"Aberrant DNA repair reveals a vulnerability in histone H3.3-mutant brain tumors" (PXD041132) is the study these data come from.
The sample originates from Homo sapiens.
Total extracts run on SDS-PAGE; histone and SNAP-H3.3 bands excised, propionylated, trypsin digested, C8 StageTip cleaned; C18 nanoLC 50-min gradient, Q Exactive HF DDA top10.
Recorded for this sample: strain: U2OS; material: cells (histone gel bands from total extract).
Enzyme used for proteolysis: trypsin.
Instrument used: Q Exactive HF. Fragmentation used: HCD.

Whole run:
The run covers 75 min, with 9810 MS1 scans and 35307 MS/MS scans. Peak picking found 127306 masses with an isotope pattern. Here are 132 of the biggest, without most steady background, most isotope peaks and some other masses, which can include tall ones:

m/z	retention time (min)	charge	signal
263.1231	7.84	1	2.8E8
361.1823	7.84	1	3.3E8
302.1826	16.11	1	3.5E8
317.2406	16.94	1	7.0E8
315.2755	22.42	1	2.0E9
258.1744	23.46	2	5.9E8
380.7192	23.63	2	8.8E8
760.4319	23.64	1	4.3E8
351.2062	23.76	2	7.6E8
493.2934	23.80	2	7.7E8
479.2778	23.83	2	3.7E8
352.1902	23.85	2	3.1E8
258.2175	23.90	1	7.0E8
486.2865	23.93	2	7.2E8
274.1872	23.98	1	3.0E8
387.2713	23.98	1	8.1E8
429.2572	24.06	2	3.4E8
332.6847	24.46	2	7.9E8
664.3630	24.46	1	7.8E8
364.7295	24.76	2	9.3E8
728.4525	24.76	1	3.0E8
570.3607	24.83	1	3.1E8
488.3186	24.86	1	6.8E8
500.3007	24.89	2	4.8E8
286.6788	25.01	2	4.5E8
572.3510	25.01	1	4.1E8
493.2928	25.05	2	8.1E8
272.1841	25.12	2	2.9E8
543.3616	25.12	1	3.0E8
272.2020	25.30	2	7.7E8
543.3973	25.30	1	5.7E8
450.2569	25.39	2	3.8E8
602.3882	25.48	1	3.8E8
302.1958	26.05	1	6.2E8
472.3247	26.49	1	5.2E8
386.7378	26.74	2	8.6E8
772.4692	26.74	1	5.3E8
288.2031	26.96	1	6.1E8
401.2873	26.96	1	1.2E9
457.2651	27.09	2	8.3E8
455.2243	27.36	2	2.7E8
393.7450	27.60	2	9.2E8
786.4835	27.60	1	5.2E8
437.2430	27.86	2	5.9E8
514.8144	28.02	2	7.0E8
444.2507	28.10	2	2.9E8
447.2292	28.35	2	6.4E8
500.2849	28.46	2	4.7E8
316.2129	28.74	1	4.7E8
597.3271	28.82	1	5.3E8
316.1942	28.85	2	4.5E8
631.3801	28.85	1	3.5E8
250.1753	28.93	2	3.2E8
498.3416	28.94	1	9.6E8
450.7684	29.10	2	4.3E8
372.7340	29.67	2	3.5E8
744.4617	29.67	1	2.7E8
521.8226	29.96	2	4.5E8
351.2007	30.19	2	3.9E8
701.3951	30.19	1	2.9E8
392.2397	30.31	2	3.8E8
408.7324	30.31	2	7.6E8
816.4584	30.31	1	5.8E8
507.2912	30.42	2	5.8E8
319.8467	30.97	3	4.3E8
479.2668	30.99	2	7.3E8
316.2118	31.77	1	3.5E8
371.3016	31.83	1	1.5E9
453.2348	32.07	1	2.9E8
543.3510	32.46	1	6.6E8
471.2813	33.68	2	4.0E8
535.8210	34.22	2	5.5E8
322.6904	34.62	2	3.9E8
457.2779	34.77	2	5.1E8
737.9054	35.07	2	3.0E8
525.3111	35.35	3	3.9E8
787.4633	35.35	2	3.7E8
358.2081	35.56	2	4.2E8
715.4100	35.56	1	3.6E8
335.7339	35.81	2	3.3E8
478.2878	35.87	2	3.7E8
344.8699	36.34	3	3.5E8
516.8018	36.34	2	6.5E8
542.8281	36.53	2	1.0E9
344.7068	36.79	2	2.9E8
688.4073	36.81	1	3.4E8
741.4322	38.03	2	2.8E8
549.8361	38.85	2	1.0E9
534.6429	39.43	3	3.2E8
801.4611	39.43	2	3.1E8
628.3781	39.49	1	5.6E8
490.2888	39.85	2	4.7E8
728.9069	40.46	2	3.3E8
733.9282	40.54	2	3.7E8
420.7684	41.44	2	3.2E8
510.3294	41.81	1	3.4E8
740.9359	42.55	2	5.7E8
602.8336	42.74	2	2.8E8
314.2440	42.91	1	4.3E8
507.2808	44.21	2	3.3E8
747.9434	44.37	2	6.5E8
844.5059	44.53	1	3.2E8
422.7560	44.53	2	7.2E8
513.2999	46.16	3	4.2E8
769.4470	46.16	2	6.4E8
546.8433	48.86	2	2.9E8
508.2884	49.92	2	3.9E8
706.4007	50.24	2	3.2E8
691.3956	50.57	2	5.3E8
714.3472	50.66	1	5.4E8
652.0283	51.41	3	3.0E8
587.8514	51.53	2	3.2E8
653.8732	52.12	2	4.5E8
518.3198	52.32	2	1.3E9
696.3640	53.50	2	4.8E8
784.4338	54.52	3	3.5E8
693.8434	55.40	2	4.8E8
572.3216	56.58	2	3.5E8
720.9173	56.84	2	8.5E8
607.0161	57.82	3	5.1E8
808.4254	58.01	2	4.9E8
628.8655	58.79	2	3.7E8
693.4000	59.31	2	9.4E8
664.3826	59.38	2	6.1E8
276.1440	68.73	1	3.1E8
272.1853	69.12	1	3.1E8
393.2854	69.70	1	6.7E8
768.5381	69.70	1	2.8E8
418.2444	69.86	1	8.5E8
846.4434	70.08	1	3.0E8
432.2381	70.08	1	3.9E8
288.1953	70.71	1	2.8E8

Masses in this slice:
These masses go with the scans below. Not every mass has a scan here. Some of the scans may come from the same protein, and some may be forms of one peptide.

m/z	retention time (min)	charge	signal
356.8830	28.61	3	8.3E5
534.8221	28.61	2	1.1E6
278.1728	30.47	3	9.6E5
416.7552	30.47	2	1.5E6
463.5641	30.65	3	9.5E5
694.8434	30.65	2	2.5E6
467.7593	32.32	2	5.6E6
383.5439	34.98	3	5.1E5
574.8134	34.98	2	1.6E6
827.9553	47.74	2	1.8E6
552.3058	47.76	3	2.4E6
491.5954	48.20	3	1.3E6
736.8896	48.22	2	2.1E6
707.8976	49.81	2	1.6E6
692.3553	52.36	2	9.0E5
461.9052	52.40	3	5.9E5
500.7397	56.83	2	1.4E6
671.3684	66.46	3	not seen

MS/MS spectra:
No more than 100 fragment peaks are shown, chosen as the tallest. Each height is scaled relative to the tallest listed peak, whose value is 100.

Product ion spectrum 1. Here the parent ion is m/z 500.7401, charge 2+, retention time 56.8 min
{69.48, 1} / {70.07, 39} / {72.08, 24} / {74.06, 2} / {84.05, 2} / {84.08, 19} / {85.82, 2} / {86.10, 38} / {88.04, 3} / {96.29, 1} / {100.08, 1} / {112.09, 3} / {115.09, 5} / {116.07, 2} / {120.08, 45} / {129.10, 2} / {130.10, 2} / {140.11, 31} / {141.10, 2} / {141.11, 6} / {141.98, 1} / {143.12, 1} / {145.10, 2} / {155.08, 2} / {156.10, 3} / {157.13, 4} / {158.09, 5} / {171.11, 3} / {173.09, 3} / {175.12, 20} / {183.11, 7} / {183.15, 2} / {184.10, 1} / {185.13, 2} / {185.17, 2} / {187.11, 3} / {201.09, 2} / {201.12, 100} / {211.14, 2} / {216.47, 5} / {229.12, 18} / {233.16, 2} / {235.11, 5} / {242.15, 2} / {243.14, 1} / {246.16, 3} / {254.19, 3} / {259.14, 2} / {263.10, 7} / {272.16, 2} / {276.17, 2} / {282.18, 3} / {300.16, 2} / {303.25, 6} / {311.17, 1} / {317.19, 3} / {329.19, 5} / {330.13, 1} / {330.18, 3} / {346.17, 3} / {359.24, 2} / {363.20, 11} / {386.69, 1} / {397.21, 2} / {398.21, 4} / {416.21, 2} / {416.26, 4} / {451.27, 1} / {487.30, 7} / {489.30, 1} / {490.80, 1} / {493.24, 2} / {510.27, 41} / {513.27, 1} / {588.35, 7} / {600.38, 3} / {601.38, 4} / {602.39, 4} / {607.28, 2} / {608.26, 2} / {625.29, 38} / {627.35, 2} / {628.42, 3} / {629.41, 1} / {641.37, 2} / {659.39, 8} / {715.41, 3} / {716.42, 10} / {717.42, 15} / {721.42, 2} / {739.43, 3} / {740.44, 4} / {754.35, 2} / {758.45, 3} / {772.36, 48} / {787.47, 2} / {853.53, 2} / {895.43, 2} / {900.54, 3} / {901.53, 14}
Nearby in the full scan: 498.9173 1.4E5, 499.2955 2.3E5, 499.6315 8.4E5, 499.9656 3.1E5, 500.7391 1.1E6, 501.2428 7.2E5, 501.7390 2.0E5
Interpreted peaks: T immonium 74.06 | L/I immonium 86.10 | a1 88.04 | R-NH3 immonium 112.09 | F immonium 120.08 | y1-NH3 158.09 | y1 175.12 | a2 201.12 | b2 229.12 | internal FS 235.11 | y2-NH3 259.14 | internal FD 263.10 | y2 276.17 | y3-NH3 346.17 | y3 363.20 | y6++ 386.69 | y4-NH3 493.24 | y4 510.27 | y5-H2O 607.28 | y5-NH3 608.26 | y5 625.29 | y6-H2O 754.35 | y6 772.36
Shortlist: {"DLFDFSTR": "almost certain, 99%"}
From: WD repeat-containing protein 18 (WDR18, Q9BV38)

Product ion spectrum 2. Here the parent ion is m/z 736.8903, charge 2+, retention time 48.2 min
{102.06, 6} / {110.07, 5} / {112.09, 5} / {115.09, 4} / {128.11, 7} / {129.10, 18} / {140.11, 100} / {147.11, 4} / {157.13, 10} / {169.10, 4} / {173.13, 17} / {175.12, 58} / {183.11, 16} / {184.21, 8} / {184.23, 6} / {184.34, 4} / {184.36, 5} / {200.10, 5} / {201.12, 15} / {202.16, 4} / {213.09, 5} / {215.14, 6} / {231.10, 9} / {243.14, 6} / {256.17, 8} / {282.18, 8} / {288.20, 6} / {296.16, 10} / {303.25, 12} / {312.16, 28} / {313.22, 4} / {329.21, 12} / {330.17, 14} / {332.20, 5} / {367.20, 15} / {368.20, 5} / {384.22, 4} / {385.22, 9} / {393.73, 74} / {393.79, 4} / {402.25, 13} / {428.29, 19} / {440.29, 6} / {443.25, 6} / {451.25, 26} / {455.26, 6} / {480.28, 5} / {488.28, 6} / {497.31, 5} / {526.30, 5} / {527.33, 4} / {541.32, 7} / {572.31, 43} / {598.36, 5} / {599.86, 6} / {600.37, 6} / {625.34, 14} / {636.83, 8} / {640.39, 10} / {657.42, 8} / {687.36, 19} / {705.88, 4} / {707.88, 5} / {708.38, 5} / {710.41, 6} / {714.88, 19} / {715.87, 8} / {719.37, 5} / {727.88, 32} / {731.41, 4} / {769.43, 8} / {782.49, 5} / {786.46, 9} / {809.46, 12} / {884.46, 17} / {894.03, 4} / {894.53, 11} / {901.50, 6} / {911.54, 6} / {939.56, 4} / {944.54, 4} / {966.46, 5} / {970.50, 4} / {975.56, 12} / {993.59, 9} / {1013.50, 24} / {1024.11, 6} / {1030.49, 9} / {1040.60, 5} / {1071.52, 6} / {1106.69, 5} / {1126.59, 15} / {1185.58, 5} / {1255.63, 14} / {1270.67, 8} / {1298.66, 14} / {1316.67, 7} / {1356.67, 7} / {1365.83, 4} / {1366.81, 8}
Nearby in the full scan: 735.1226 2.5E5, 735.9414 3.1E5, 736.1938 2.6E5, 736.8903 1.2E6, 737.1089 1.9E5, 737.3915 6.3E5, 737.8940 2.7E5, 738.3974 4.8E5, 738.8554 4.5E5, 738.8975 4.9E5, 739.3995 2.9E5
Interpreted peaks: E immonium 102.06 | R-NH3 immonium 112.09 | a2 173.13 | y1 175.12 | b2-H2O 183.11 | b2 201.12 | internal TE-H2O 213.09 | internal EL-CO 215.14 | internal TE 231.10 | internal EL 243.14 | y2 288.20 | b3-H2O 312.16 | b3 330.17 | y3-NH3 385.22 | y6++ 393.73 | y3 402.25 | b4 443.25 | y7++ 451.25 | y4-NH3 541.32 | y9++ 572.31 | y10++ 636.83 | y5-NH3 640.39 | y5 657.42 | y11++ 687.36 | p-H2O++ 727.88 | y6-NH3 769.43 | y6 786.46 | y7-NH3 884.46 | y8-NH3 1013.50 | y9-NH3 1126.59 | b10 1185.58 | y10-NH3 1255.63 | a11 1270.67 | b11 1298.66 | y11-NH3 1356.67
Shortlist: {"VTELEDEVRNLR": "almost certain, 99%"}
From: WD repeat-containing protein 18 (WDR18, Q9BV38)

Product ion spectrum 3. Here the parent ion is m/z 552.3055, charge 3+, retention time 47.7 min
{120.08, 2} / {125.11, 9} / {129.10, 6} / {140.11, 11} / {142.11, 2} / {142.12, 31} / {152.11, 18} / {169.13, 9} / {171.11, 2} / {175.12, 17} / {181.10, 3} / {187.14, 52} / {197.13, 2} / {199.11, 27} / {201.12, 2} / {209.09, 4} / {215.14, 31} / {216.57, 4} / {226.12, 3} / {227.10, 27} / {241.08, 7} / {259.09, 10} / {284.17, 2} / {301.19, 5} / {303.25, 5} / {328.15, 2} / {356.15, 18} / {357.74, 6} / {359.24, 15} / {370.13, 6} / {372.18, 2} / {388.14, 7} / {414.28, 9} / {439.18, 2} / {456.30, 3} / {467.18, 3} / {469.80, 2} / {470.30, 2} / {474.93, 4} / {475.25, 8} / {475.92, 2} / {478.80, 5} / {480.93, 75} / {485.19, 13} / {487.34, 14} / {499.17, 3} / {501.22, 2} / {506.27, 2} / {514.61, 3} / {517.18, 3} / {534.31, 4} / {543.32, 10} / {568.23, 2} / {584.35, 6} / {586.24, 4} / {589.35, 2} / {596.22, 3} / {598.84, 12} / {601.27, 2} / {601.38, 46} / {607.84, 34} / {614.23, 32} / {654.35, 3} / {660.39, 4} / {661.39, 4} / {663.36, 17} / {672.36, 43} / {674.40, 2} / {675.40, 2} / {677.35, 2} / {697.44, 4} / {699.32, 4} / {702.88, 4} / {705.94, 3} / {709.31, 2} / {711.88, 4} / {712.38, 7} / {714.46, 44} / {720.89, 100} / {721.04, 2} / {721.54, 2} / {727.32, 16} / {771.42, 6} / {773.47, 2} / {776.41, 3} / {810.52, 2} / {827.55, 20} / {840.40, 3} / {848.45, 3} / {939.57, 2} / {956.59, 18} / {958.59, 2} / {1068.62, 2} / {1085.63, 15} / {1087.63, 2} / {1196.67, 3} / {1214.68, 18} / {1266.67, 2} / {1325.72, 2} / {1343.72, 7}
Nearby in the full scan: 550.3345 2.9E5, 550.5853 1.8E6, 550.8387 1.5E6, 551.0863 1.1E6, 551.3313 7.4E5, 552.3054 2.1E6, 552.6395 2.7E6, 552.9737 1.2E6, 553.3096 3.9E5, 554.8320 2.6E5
Interpreted peaks: internal TP-CO 171.11 | y1 175.12 | internal TP-H2O 181.10 | a2 187.14 | b2-H2O 197.13 | internal TP 199.11 | internal PE-H2O 209.09 | b2 215.14 | internal PE 227.10 | internal EE-H2O 241.08 | internal EE 259.09 | y4++ 301.19 | internal TPE 328.15 | internal PEE 356.15 | y5++ 357.74 | y2 359.24 | internal EEE-H2O 370.13 | internal EEI 372.18 | internal EEE 388.14 | y6++ 414.28 | y7-H2O++ 469.80 | y7++ 478.80 | y11+++ 480.93 | internal PEEE 485.19 | y3 487.34 | y12+++ 514.61 | internal EEEE 517.18 | y8-H2O++ 534.31 | y8++ 543.32 | y4-NH3 584.35 | y9-H2O++ 598.84 | y4 601.38 | y9++ 607.84 | internal PEEEE 614.23 | y10-H2O++ 663.36 | y10++ 672.36 | y5-NH3 697.44 | b6 699.32 | y11-H2O++ 711.88 | y11-NH3++ 712.38 | y5 714.46 | y11++ 720.89 | internal PEEEEI 727.32 | y12++ 771.42 | y6-NH3 810.52 | y6 827.55 | y7-NH3 939.57 | y7 956.59 | y8 1085.63 | y9-H2O 1196.67 | y9 1214.68 | y10-H2O 1325.72 | y10 1343.72
Shortlist: {"LTPEEEEILNKK(+56.03)R": "highly likely, 85%"}
From: Small ribosomal subunit protein eS8 (RPS8, P62241)

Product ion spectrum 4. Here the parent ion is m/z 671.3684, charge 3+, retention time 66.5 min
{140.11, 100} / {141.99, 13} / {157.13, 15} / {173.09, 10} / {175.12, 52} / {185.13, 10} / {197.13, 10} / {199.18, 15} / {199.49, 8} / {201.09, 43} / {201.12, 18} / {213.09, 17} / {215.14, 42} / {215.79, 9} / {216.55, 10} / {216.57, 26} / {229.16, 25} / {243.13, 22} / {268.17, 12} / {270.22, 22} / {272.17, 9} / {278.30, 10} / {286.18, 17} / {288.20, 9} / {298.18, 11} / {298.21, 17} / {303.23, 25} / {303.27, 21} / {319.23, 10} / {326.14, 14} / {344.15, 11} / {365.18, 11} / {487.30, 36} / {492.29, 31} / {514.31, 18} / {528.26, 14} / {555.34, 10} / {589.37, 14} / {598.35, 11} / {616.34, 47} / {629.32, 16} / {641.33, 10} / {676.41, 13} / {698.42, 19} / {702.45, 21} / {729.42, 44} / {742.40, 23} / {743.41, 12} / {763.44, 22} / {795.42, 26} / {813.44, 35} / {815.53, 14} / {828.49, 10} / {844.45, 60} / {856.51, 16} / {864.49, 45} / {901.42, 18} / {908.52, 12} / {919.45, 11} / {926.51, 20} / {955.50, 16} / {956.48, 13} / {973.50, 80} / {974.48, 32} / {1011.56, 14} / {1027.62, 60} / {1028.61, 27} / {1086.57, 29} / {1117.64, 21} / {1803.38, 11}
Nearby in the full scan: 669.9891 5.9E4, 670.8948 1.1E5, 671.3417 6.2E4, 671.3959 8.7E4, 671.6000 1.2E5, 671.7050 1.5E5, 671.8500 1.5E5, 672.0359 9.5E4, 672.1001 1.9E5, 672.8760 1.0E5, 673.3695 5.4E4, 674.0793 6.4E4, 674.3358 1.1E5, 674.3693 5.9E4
Interpreted peaks: y1 175.12 | b2-H2O 268.17 | b2 286.18 | internal LAL 298.21 | y3 487.30 | internal K(+56.03)LDD 528.26 | y4 616.34 | b5 629.32 | y5 729.42 | b6 742.40 | b7-H2O 795.42 | b7 813.44 | y6 844.45 | b8-H2O 908.52 | b8 926.51 | y7-H2O 955.50 | y7-NH3 956.48 | y7 973.50 | y8 1086.57
Shortlist: {"TK(+56.03)LDDLALLEDLEK(+56.03)QR": "highly likely, 90%"}
From: Serine/threonine-protein kinase PRP4 homolog (PRP4K, Q13523)

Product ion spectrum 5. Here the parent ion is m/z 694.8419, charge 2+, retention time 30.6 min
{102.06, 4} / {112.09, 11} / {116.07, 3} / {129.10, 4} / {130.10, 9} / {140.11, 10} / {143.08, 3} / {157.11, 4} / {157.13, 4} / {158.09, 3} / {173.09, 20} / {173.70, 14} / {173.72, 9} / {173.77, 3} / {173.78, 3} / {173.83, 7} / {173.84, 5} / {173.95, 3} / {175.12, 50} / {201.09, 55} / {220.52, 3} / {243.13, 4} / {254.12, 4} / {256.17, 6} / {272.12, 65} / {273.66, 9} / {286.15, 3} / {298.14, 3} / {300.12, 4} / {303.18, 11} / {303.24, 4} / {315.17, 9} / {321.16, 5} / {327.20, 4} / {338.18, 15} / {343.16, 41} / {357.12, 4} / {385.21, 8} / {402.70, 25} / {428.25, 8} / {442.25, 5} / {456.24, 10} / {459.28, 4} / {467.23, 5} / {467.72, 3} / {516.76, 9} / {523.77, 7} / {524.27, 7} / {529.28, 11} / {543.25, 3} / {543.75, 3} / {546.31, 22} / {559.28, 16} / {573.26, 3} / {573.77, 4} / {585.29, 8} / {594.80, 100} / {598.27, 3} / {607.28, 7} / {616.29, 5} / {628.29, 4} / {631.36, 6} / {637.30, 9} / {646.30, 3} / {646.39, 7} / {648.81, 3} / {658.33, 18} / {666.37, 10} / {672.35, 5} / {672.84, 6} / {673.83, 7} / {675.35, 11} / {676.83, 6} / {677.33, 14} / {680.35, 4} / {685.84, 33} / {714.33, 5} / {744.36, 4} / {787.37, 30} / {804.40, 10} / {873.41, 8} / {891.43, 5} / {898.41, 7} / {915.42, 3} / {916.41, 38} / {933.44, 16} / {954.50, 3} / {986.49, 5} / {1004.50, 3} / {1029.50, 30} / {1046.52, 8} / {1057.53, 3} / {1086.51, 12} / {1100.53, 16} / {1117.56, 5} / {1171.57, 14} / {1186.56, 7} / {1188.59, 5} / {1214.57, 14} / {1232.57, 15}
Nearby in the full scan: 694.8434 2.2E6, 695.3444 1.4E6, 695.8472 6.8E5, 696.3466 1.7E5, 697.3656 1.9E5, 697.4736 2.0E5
Interpreted peaks: E immonium 102.06 | R-NH3 immonium 112.09 | internal AA 143.08 | y1-H2O 157.11 | y1-NH3 158.09 | a2 173.09 | y1 175.12 | b2 201.09 | internal LE 243.13 | b3-H2O 254.12 | internal AAL 256.17 | b3 272.12 | y2-NH3 286.15 | y2 303.18 | a4 315.17 | b4 343.16 | internal EAAL 385.21 | y6++ 402.70 | a5 428.25 | y3-NH3 442.25 | b5 456.24 | y3 459.28 | y7++ 467.23 | y8++ 523.77 | y8++ isotope 524.27 | y4-NH3 529.28 | y4 546.31 | y9++ 559.28 | b6 585.29 | y10++ 594.80 | y5-NH3 658.33 | y5 675.35 | p-H2O++ 685.84 | b7 714.33 | y6-NH3 787.37 | y6 804.40 | y7-H2O 915.42 | y7-NH3 916.41 | y7 933.44 | y8-NH3 1029.50 | y8 1046.52 | b10 1086.51 | y9-NH3 1100.53 | y9 1117.56 | y10-NH3 1171.57 | y10 1188.59 | b11 1214.57
Shortlist: {"AEAALEEESRQR": "almost certain, 99%"}
From: SWI/SNF-related matrix-associated actin-dependent regulator of chromatin subfamily E member 1 (SMARCE1, Q969G3)

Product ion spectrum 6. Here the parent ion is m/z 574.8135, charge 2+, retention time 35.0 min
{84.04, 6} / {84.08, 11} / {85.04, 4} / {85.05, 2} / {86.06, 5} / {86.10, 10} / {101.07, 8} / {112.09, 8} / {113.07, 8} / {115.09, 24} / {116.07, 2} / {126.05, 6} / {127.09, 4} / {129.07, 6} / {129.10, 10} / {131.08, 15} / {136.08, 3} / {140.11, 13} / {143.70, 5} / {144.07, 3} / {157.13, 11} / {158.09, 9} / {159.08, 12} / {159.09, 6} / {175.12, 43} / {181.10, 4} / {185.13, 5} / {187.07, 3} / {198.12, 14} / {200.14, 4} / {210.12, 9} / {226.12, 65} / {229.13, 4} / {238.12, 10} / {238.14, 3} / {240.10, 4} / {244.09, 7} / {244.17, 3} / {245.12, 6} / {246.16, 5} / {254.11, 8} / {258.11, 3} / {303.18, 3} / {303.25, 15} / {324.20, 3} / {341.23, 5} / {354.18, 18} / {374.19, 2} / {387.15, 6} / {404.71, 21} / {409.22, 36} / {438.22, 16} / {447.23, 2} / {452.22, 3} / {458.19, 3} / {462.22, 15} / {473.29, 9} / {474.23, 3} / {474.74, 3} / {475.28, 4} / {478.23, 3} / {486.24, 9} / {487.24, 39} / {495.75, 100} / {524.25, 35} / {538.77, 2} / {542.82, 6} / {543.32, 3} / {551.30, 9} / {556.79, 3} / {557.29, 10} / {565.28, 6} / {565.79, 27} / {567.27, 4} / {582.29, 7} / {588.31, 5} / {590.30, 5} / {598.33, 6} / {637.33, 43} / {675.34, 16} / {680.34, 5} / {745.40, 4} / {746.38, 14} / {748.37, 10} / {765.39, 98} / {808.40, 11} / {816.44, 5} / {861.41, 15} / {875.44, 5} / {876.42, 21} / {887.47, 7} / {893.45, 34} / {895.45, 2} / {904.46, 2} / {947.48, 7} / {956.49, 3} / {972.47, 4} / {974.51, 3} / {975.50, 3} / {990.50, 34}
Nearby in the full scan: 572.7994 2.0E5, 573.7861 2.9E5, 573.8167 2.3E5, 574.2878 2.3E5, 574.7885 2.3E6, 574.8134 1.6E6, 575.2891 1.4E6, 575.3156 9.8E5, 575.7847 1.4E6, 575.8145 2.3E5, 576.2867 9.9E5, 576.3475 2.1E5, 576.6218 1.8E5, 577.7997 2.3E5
Interpreted peaks: E-H2O immonium 84.04 | L/I immonium 86.10 | Q immonium 101.07 | R-NH3 immonium 112.09 | a2 157.13 | y1-NH3 158.09 | y1 175.12 | b2 185.13 | y2-NH3 245.12 | b3-NH3 324.20 | b3 341.23 | y7++ 404.71 | y8-NH3++ 474.23 | y5 551.30 | b5 598.33 | y6 680.34 | b6 745.40 | y7 808.40 | b7 816.44 | b8 887.47 | y8-NH3 947.48 | b9-H2O 956.49 | b9 974.51
Shortlist: {"ALRQEFAASR": "highly likely, 90%"}
From: Mitochondrial import inner membrane translocase subunit TIM16 (PAM16, Q9Y3D7) (or a close relative)

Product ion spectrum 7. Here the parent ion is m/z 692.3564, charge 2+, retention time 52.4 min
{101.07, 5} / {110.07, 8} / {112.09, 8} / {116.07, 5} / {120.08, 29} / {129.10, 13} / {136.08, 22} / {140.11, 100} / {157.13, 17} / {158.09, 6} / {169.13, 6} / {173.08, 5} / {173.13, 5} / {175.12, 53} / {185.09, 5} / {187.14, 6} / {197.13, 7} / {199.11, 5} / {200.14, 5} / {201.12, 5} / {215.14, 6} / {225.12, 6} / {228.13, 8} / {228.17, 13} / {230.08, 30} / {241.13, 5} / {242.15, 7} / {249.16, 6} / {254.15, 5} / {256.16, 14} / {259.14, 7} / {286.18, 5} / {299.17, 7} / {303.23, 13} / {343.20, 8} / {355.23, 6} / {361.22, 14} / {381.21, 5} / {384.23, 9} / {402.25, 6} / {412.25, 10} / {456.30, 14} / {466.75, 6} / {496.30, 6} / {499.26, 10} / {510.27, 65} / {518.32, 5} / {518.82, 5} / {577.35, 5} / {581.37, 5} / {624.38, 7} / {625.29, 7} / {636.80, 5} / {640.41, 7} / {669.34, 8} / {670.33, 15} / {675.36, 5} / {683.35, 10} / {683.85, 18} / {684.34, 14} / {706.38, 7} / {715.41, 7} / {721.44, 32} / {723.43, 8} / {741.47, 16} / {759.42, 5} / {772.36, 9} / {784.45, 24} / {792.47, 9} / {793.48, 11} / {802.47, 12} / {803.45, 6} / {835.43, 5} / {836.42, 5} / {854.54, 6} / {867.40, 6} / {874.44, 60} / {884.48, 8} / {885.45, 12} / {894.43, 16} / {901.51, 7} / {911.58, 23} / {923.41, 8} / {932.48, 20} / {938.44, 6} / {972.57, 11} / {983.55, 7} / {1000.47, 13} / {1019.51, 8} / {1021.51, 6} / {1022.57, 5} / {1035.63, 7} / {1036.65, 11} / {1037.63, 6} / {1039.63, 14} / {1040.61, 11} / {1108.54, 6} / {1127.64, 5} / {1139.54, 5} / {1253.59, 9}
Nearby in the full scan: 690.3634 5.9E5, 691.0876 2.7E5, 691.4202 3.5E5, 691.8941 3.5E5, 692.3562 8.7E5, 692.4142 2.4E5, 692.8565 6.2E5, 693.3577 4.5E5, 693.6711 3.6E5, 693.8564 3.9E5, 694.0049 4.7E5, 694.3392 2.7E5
Against scan 1, this peptide measures about 383.23 Da heavier. Recurring here: that scan's y1, y4, y5 and y6.
Interpreted peaks: R-NH3 immonium 112.09 | F immonium 120.08 | y1-NH3 158.09 | y1 175.12 | a2 200.14 | b2 228.13 | y2-NH3 259.14 | b3 384.23 | b4 499.26 | y4 510.27 | y5 625.29 | p-H2O++ 683.35 | p-NH3++ 683.85 | b6 759.42 | y6 772.36 | b7 874.44 | y7 885.45 | y8 1000.47 | b8 1021.51 | b9 1108.54 | y9-NH3 1139.54 | y10-NH3 1253.59
Shortlist: {"INRDLFDFSTR": "almost certain, 99%"}
From: WD repeat-containing protein 18 (WDR18, Q9BV38)

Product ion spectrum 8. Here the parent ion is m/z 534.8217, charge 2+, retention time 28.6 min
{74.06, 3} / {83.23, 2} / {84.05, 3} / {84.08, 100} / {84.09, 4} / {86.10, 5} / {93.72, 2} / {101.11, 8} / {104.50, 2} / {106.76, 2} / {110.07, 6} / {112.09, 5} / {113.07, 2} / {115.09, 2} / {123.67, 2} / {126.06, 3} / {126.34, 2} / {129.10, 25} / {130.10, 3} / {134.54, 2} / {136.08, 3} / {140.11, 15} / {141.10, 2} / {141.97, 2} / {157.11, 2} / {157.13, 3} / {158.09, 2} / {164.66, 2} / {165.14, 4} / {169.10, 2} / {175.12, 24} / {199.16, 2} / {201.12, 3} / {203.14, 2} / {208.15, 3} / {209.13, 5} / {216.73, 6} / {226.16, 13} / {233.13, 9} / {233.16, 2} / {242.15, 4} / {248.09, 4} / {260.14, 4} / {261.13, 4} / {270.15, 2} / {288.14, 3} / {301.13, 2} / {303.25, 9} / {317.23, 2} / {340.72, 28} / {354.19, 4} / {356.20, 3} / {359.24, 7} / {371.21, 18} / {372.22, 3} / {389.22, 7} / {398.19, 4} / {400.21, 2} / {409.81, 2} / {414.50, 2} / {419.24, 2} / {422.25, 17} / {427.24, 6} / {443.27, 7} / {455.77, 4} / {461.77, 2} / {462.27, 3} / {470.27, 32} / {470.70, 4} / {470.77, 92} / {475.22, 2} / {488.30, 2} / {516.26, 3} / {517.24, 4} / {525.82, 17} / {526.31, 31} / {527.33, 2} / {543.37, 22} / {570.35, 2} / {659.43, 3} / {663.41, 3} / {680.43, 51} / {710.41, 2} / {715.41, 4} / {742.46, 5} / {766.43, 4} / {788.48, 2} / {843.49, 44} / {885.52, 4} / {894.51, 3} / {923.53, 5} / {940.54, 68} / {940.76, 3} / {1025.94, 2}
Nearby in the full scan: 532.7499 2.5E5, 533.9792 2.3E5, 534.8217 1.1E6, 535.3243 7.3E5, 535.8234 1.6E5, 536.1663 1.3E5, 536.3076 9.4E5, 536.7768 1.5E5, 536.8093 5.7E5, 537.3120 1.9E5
Interpreted peaks: K-NH3 immonium 84.08 | a1 101.11 | H immonium 110.07 | R-NH3 immonium 112.09 | Y immonium 136.08 | y1-H2O 157.11 | y1-NH3 158.09 | y1 175.12 | b2-H2O 208.15 | b2-NH3 209.13 | b2 226.16 | internal PY-CO 233.13 | internal PY 261.13 | internal YH 301.13 | y4++ 340.72 | y2 359.24 | b3-H2O 371.21 | b3 389.22 | y5++ 422.25 | y6++ 470.77 | p-H2O++ 525.82 | p-NH3++ 526.31 | y3 543.37 | y4 680.43 | b5 710.41 | internal PYHK(+56.03)K(+56.03) 766.43 | y5 843.49 | y6-NH3 923.53 | y6 940.54
Shortlist: {"KPYHK(+56.03)K(+56.03)R": "highly likely, 90%"}
From: Small ribosomal subunit protein eS8 (RPS8, P62241)

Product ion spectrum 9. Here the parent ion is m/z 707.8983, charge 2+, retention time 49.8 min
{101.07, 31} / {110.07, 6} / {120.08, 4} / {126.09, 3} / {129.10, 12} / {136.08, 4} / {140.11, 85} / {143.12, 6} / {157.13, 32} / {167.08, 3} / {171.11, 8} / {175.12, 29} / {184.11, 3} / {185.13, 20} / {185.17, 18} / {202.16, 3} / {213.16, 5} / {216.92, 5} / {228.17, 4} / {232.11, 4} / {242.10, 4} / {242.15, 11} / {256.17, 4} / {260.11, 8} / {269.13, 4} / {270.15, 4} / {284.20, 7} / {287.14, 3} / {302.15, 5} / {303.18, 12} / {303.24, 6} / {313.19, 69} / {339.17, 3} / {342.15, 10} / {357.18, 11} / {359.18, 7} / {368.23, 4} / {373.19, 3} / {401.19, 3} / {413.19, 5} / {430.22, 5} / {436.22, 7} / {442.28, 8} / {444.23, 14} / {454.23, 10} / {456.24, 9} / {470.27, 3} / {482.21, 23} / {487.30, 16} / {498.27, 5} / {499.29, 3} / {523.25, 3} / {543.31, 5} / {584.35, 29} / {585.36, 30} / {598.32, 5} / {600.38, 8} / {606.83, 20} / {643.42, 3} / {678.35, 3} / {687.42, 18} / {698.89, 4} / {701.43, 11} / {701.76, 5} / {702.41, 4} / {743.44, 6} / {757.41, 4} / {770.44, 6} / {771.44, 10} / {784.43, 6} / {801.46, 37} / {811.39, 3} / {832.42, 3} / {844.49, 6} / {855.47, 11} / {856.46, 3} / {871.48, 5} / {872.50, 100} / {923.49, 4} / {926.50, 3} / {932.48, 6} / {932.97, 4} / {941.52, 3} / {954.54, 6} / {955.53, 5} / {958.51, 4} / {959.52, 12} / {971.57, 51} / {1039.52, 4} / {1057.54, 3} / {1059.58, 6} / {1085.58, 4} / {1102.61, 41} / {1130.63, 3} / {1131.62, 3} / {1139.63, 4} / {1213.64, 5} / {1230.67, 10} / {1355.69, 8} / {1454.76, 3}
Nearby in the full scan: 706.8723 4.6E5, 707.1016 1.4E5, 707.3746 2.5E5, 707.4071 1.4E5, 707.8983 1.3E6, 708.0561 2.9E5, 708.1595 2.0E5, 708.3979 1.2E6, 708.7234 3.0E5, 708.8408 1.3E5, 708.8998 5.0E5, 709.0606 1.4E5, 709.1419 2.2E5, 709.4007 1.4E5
Interpreted peaks: Q immonium 101.07 | internal VA-CO 143.12 | a2 157.13 | internal VA 171.11 | y1 175.12 | b2 185.13 | internal QM-CO 232.11 | internal IQ 242.15 | internal QM 260.11 | internal MVA 302.15 | y2 303.18 | b3 313.19 | internal QMV 359.18 | internal IQM 373.19 | internal QMVA 430.22 | b4 444.23 | y3-NH3 470.27 | y3 487.30 | internal NSLK(+56.03) 499.29 | y4 600.38 | y10-H2O++ 606.83 | y5 687.42 | p-H2O++ 698.89 | y6-NH3 784.43 | y6 801.46 | y7-NH3 855.47 | y7 872.50 | y8-NH3 954.54 | y8 971.57 | y9-NH3 1085.58 | y9 1102.61 | y10-NH3 1213.64 | y10 1230.67
Shortlist: {"AIQMVANSLK(+56.03)QR": "highly likely, 90%"}
From: RAC-beta serine/threonine-protein kinase (AKT2, P31751)

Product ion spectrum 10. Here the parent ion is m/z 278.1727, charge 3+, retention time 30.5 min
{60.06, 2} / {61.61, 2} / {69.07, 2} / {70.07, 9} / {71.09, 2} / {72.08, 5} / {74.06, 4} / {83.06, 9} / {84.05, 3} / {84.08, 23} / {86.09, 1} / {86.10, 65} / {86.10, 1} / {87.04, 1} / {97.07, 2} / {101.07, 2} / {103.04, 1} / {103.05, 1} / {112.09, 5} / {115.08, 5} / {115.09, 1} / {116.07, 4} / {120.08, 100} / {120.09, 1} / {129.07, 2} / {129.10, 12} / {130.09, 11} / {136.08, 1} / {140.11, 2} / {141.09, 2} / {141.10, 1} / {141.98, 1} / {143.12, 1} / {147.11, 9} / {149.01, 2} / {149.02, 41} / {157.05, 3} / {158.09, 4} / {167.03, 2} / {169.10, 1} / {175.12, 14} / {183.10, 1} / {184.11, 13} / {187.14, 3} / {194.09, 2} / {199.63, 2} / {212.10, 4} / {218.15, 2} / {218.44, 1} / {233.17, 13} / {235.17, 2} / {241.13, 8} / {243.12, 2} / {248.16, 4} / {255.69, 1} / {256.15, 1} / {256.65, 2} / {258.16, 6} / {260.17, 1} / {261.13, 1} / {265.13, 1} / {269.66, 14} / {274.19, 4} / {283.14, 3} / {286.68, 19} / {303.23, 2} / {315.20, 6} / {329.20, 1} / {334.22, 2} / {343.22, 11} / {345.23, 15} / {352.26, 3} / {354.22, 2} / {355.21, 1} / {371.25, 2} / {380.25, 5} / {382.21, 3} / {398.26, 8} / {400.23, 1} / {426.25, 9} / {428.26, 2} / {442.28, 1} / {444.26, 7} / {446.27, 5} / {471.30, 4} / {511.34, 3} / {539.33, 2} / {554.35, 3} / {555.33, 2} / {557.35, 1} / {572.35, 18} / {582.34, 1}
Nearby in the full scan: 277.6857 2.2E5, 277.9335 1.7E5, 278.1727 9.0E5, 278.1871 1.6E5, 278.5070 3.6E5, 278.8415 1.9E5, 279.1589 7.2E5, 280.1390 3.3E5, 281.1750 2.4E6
Interpreted peaks: P immonium 70.07 | y1++ 74.06 | K-NH3 immonium 84.08 | L/I immonium 86.10 | R-NH3 immonium 112.09 | F immonium 120.08 | y1-H2O 129.10 | y1-NH3 130.09 | internal PA-CO 141.10 | y1 147.11 | internal PA 169.10 | y2 218.15 | a2 233.17 | internal TR 258.16 | y5++ 286.68 | y3 315.20 | y6++ 343.22 | internal TRP 355.21 | internal TRPA 426.25 | y4 471.30 | y5-H2O 554.35 | y5-NH3 555.33 | y5 572.35
Shortlist: {"FITRPAK": "almost certain, 99%"}
From: WD repeat-containing protein 18 (WDR18, Q9BV38)

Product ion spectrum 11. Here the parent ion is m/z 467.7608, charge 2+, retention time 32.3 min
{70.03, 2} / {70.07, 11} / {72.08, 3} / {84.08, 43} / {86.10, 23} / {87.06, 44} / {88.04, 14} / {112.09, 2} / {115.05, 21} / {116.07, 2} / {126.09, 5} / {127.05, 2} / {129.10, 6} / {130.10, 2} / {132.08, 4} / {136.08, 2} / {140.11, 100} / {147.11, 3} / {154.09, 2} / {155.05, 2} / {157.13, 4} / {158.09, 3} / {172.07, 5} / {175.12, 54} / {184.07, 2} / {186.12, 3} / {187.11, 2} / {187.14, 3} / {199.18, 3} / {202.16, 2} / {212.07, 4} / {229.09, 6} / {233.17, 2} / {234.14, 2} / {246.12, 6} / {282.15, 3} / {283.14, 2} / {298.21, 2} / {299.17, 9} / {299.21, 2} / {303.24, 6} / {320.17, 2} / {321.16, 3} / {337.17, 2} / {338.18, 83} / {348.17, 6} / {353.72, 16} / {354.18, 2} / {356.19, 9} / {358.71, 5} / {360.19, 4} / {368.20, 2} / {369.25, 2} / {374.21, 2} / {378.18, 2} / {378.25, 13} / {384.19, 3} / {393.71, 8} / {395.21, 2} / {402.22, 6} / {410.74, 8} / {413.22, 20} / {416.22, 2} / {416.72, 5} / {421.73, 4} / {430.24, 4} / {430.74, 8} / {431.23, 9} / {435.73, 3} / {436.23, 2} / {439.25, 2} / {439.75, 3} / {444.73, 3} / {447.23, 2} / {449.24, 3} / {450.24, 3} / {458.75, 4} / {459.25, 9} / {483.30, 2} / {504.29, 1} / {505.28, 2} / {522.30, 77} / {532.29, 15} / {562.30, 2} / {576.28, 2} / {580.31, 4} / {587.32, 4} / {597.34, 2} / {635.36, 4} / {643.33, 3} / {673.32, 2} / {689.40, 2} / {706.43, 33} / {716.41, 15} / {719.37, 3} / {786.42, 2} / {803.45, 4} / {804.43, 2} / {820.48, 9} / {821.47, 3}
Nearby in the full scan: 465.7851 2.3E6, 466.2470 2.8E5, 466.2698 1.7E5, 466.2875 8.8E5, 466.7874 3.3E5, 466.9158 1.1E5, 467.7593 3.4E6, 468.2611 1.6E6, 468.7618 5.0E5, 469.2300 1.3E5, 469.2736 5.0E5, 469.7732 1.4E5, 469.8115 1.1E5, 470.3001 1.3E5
Interpreted peaks: a2 87.06 | R-NH3 immonium 112.09 | b2 115.05 | Y immonium 136.08 | y1-NH3 158.09 | internal GN 172.07 | y1 175.12 | b3-NH3 212.07 | b3 229.09 | b5++ 299.17 | y2-H2O 320.17 | y2-NH3 321.16 | y2 338.18 | y4++ 353.72 | internal GNK(+56.03) 356.19 | internal K(+56.03)K(+56.03) 369.25 | b4-H2O 395.21 | y5-NH3++ 402.22 | y5++ 410.74 | b4 413.22 | y6-NH3++ 430.74 | y6++ 439.25 | p-H2O++ 458.75 | p-NH3++ 459.25 | internal NK(+56.03)K(+56.03) 483.30 | y3-H2O 504.29 | y3-NH3 505.28 | y3 522.30 | b5-NH3 580.31 | b5 597.34 | y4-NH3 689.40 | y4 706.43 | y5-NH3 803.45 | y5 820.48
Shortlist: {"GGNK(+56.03)K(+56.03)YR": "highly likely, 90%"}
From: Small ribosomal subunit protein eS8 (RPS8, P62241)

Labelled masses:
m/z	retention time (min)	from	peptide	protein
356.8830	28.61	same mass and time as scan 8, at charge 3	KPYHK(+56.03)K(+56.03)R	RPS8
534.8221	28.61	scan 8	KPYHK(+56.03)K(+56.03)R	RPS8
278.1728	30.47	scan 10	FITRPAK	WDR18
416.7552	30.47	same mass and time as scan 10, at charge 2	FITRPAK	WDR18
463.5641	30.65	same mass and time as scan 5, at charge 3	AEAALEEESRQR	SMARCE1
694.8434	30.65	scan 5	AEAALEEESRQR	SMARCE1
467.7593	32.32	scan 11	GGNK(+56.03)K(+56.03)YR	RPS8
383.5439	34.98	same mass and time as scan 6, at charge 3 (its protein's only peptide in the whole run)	ALRQEFAASR	PAM16 (or a close relative) (rests on one peptide)
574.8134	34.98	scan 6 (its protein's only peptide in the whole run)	ALRQEFAASR	PAM16 (or a close relative) (rests on one peptide)
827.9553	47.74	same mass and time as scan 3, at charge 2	LTPEEEEILNKK(+56.03)R	RPS8
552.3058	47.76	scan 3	LTPEEEEILNKK(+56.03)R	RPS8
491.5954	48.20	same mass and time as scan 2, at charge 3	VTELEDEVRNLR	WDR18
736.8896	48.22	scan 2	VTELEDEVRNLR	WDR18
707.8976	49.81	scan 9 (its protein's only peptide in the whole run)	AIQMVANSLK(+56.03)QR	AKT2 (rests on one peptide)
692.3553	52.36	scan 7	INRDLFDFSTR	WDR18
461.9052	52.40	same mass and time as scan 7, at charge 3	INRDLFDFSTR	WDR18
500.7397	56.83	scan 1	DLFDFSTR	WDR18
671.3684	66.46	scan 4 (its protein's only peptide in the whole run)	TK(+56.03)LDDLALLEDLEK(+56.03)QR	PRP4K (rests on one peptide)

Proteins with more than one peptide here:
- Scans 1, 2, 7 and 10: 4 peptides of WD repeat-containing protein 18 (WDR18, Q9BV38). These scans cover residues 402-413 and 415-432 of its 432 residues.
- Scans 3, 8 and 11: 3 peptides of Small ribosomal subunit protein eS8 (RPS8, P62241). These scans cover residues 19-25, 50-56 and 129-141 of its 208 residues.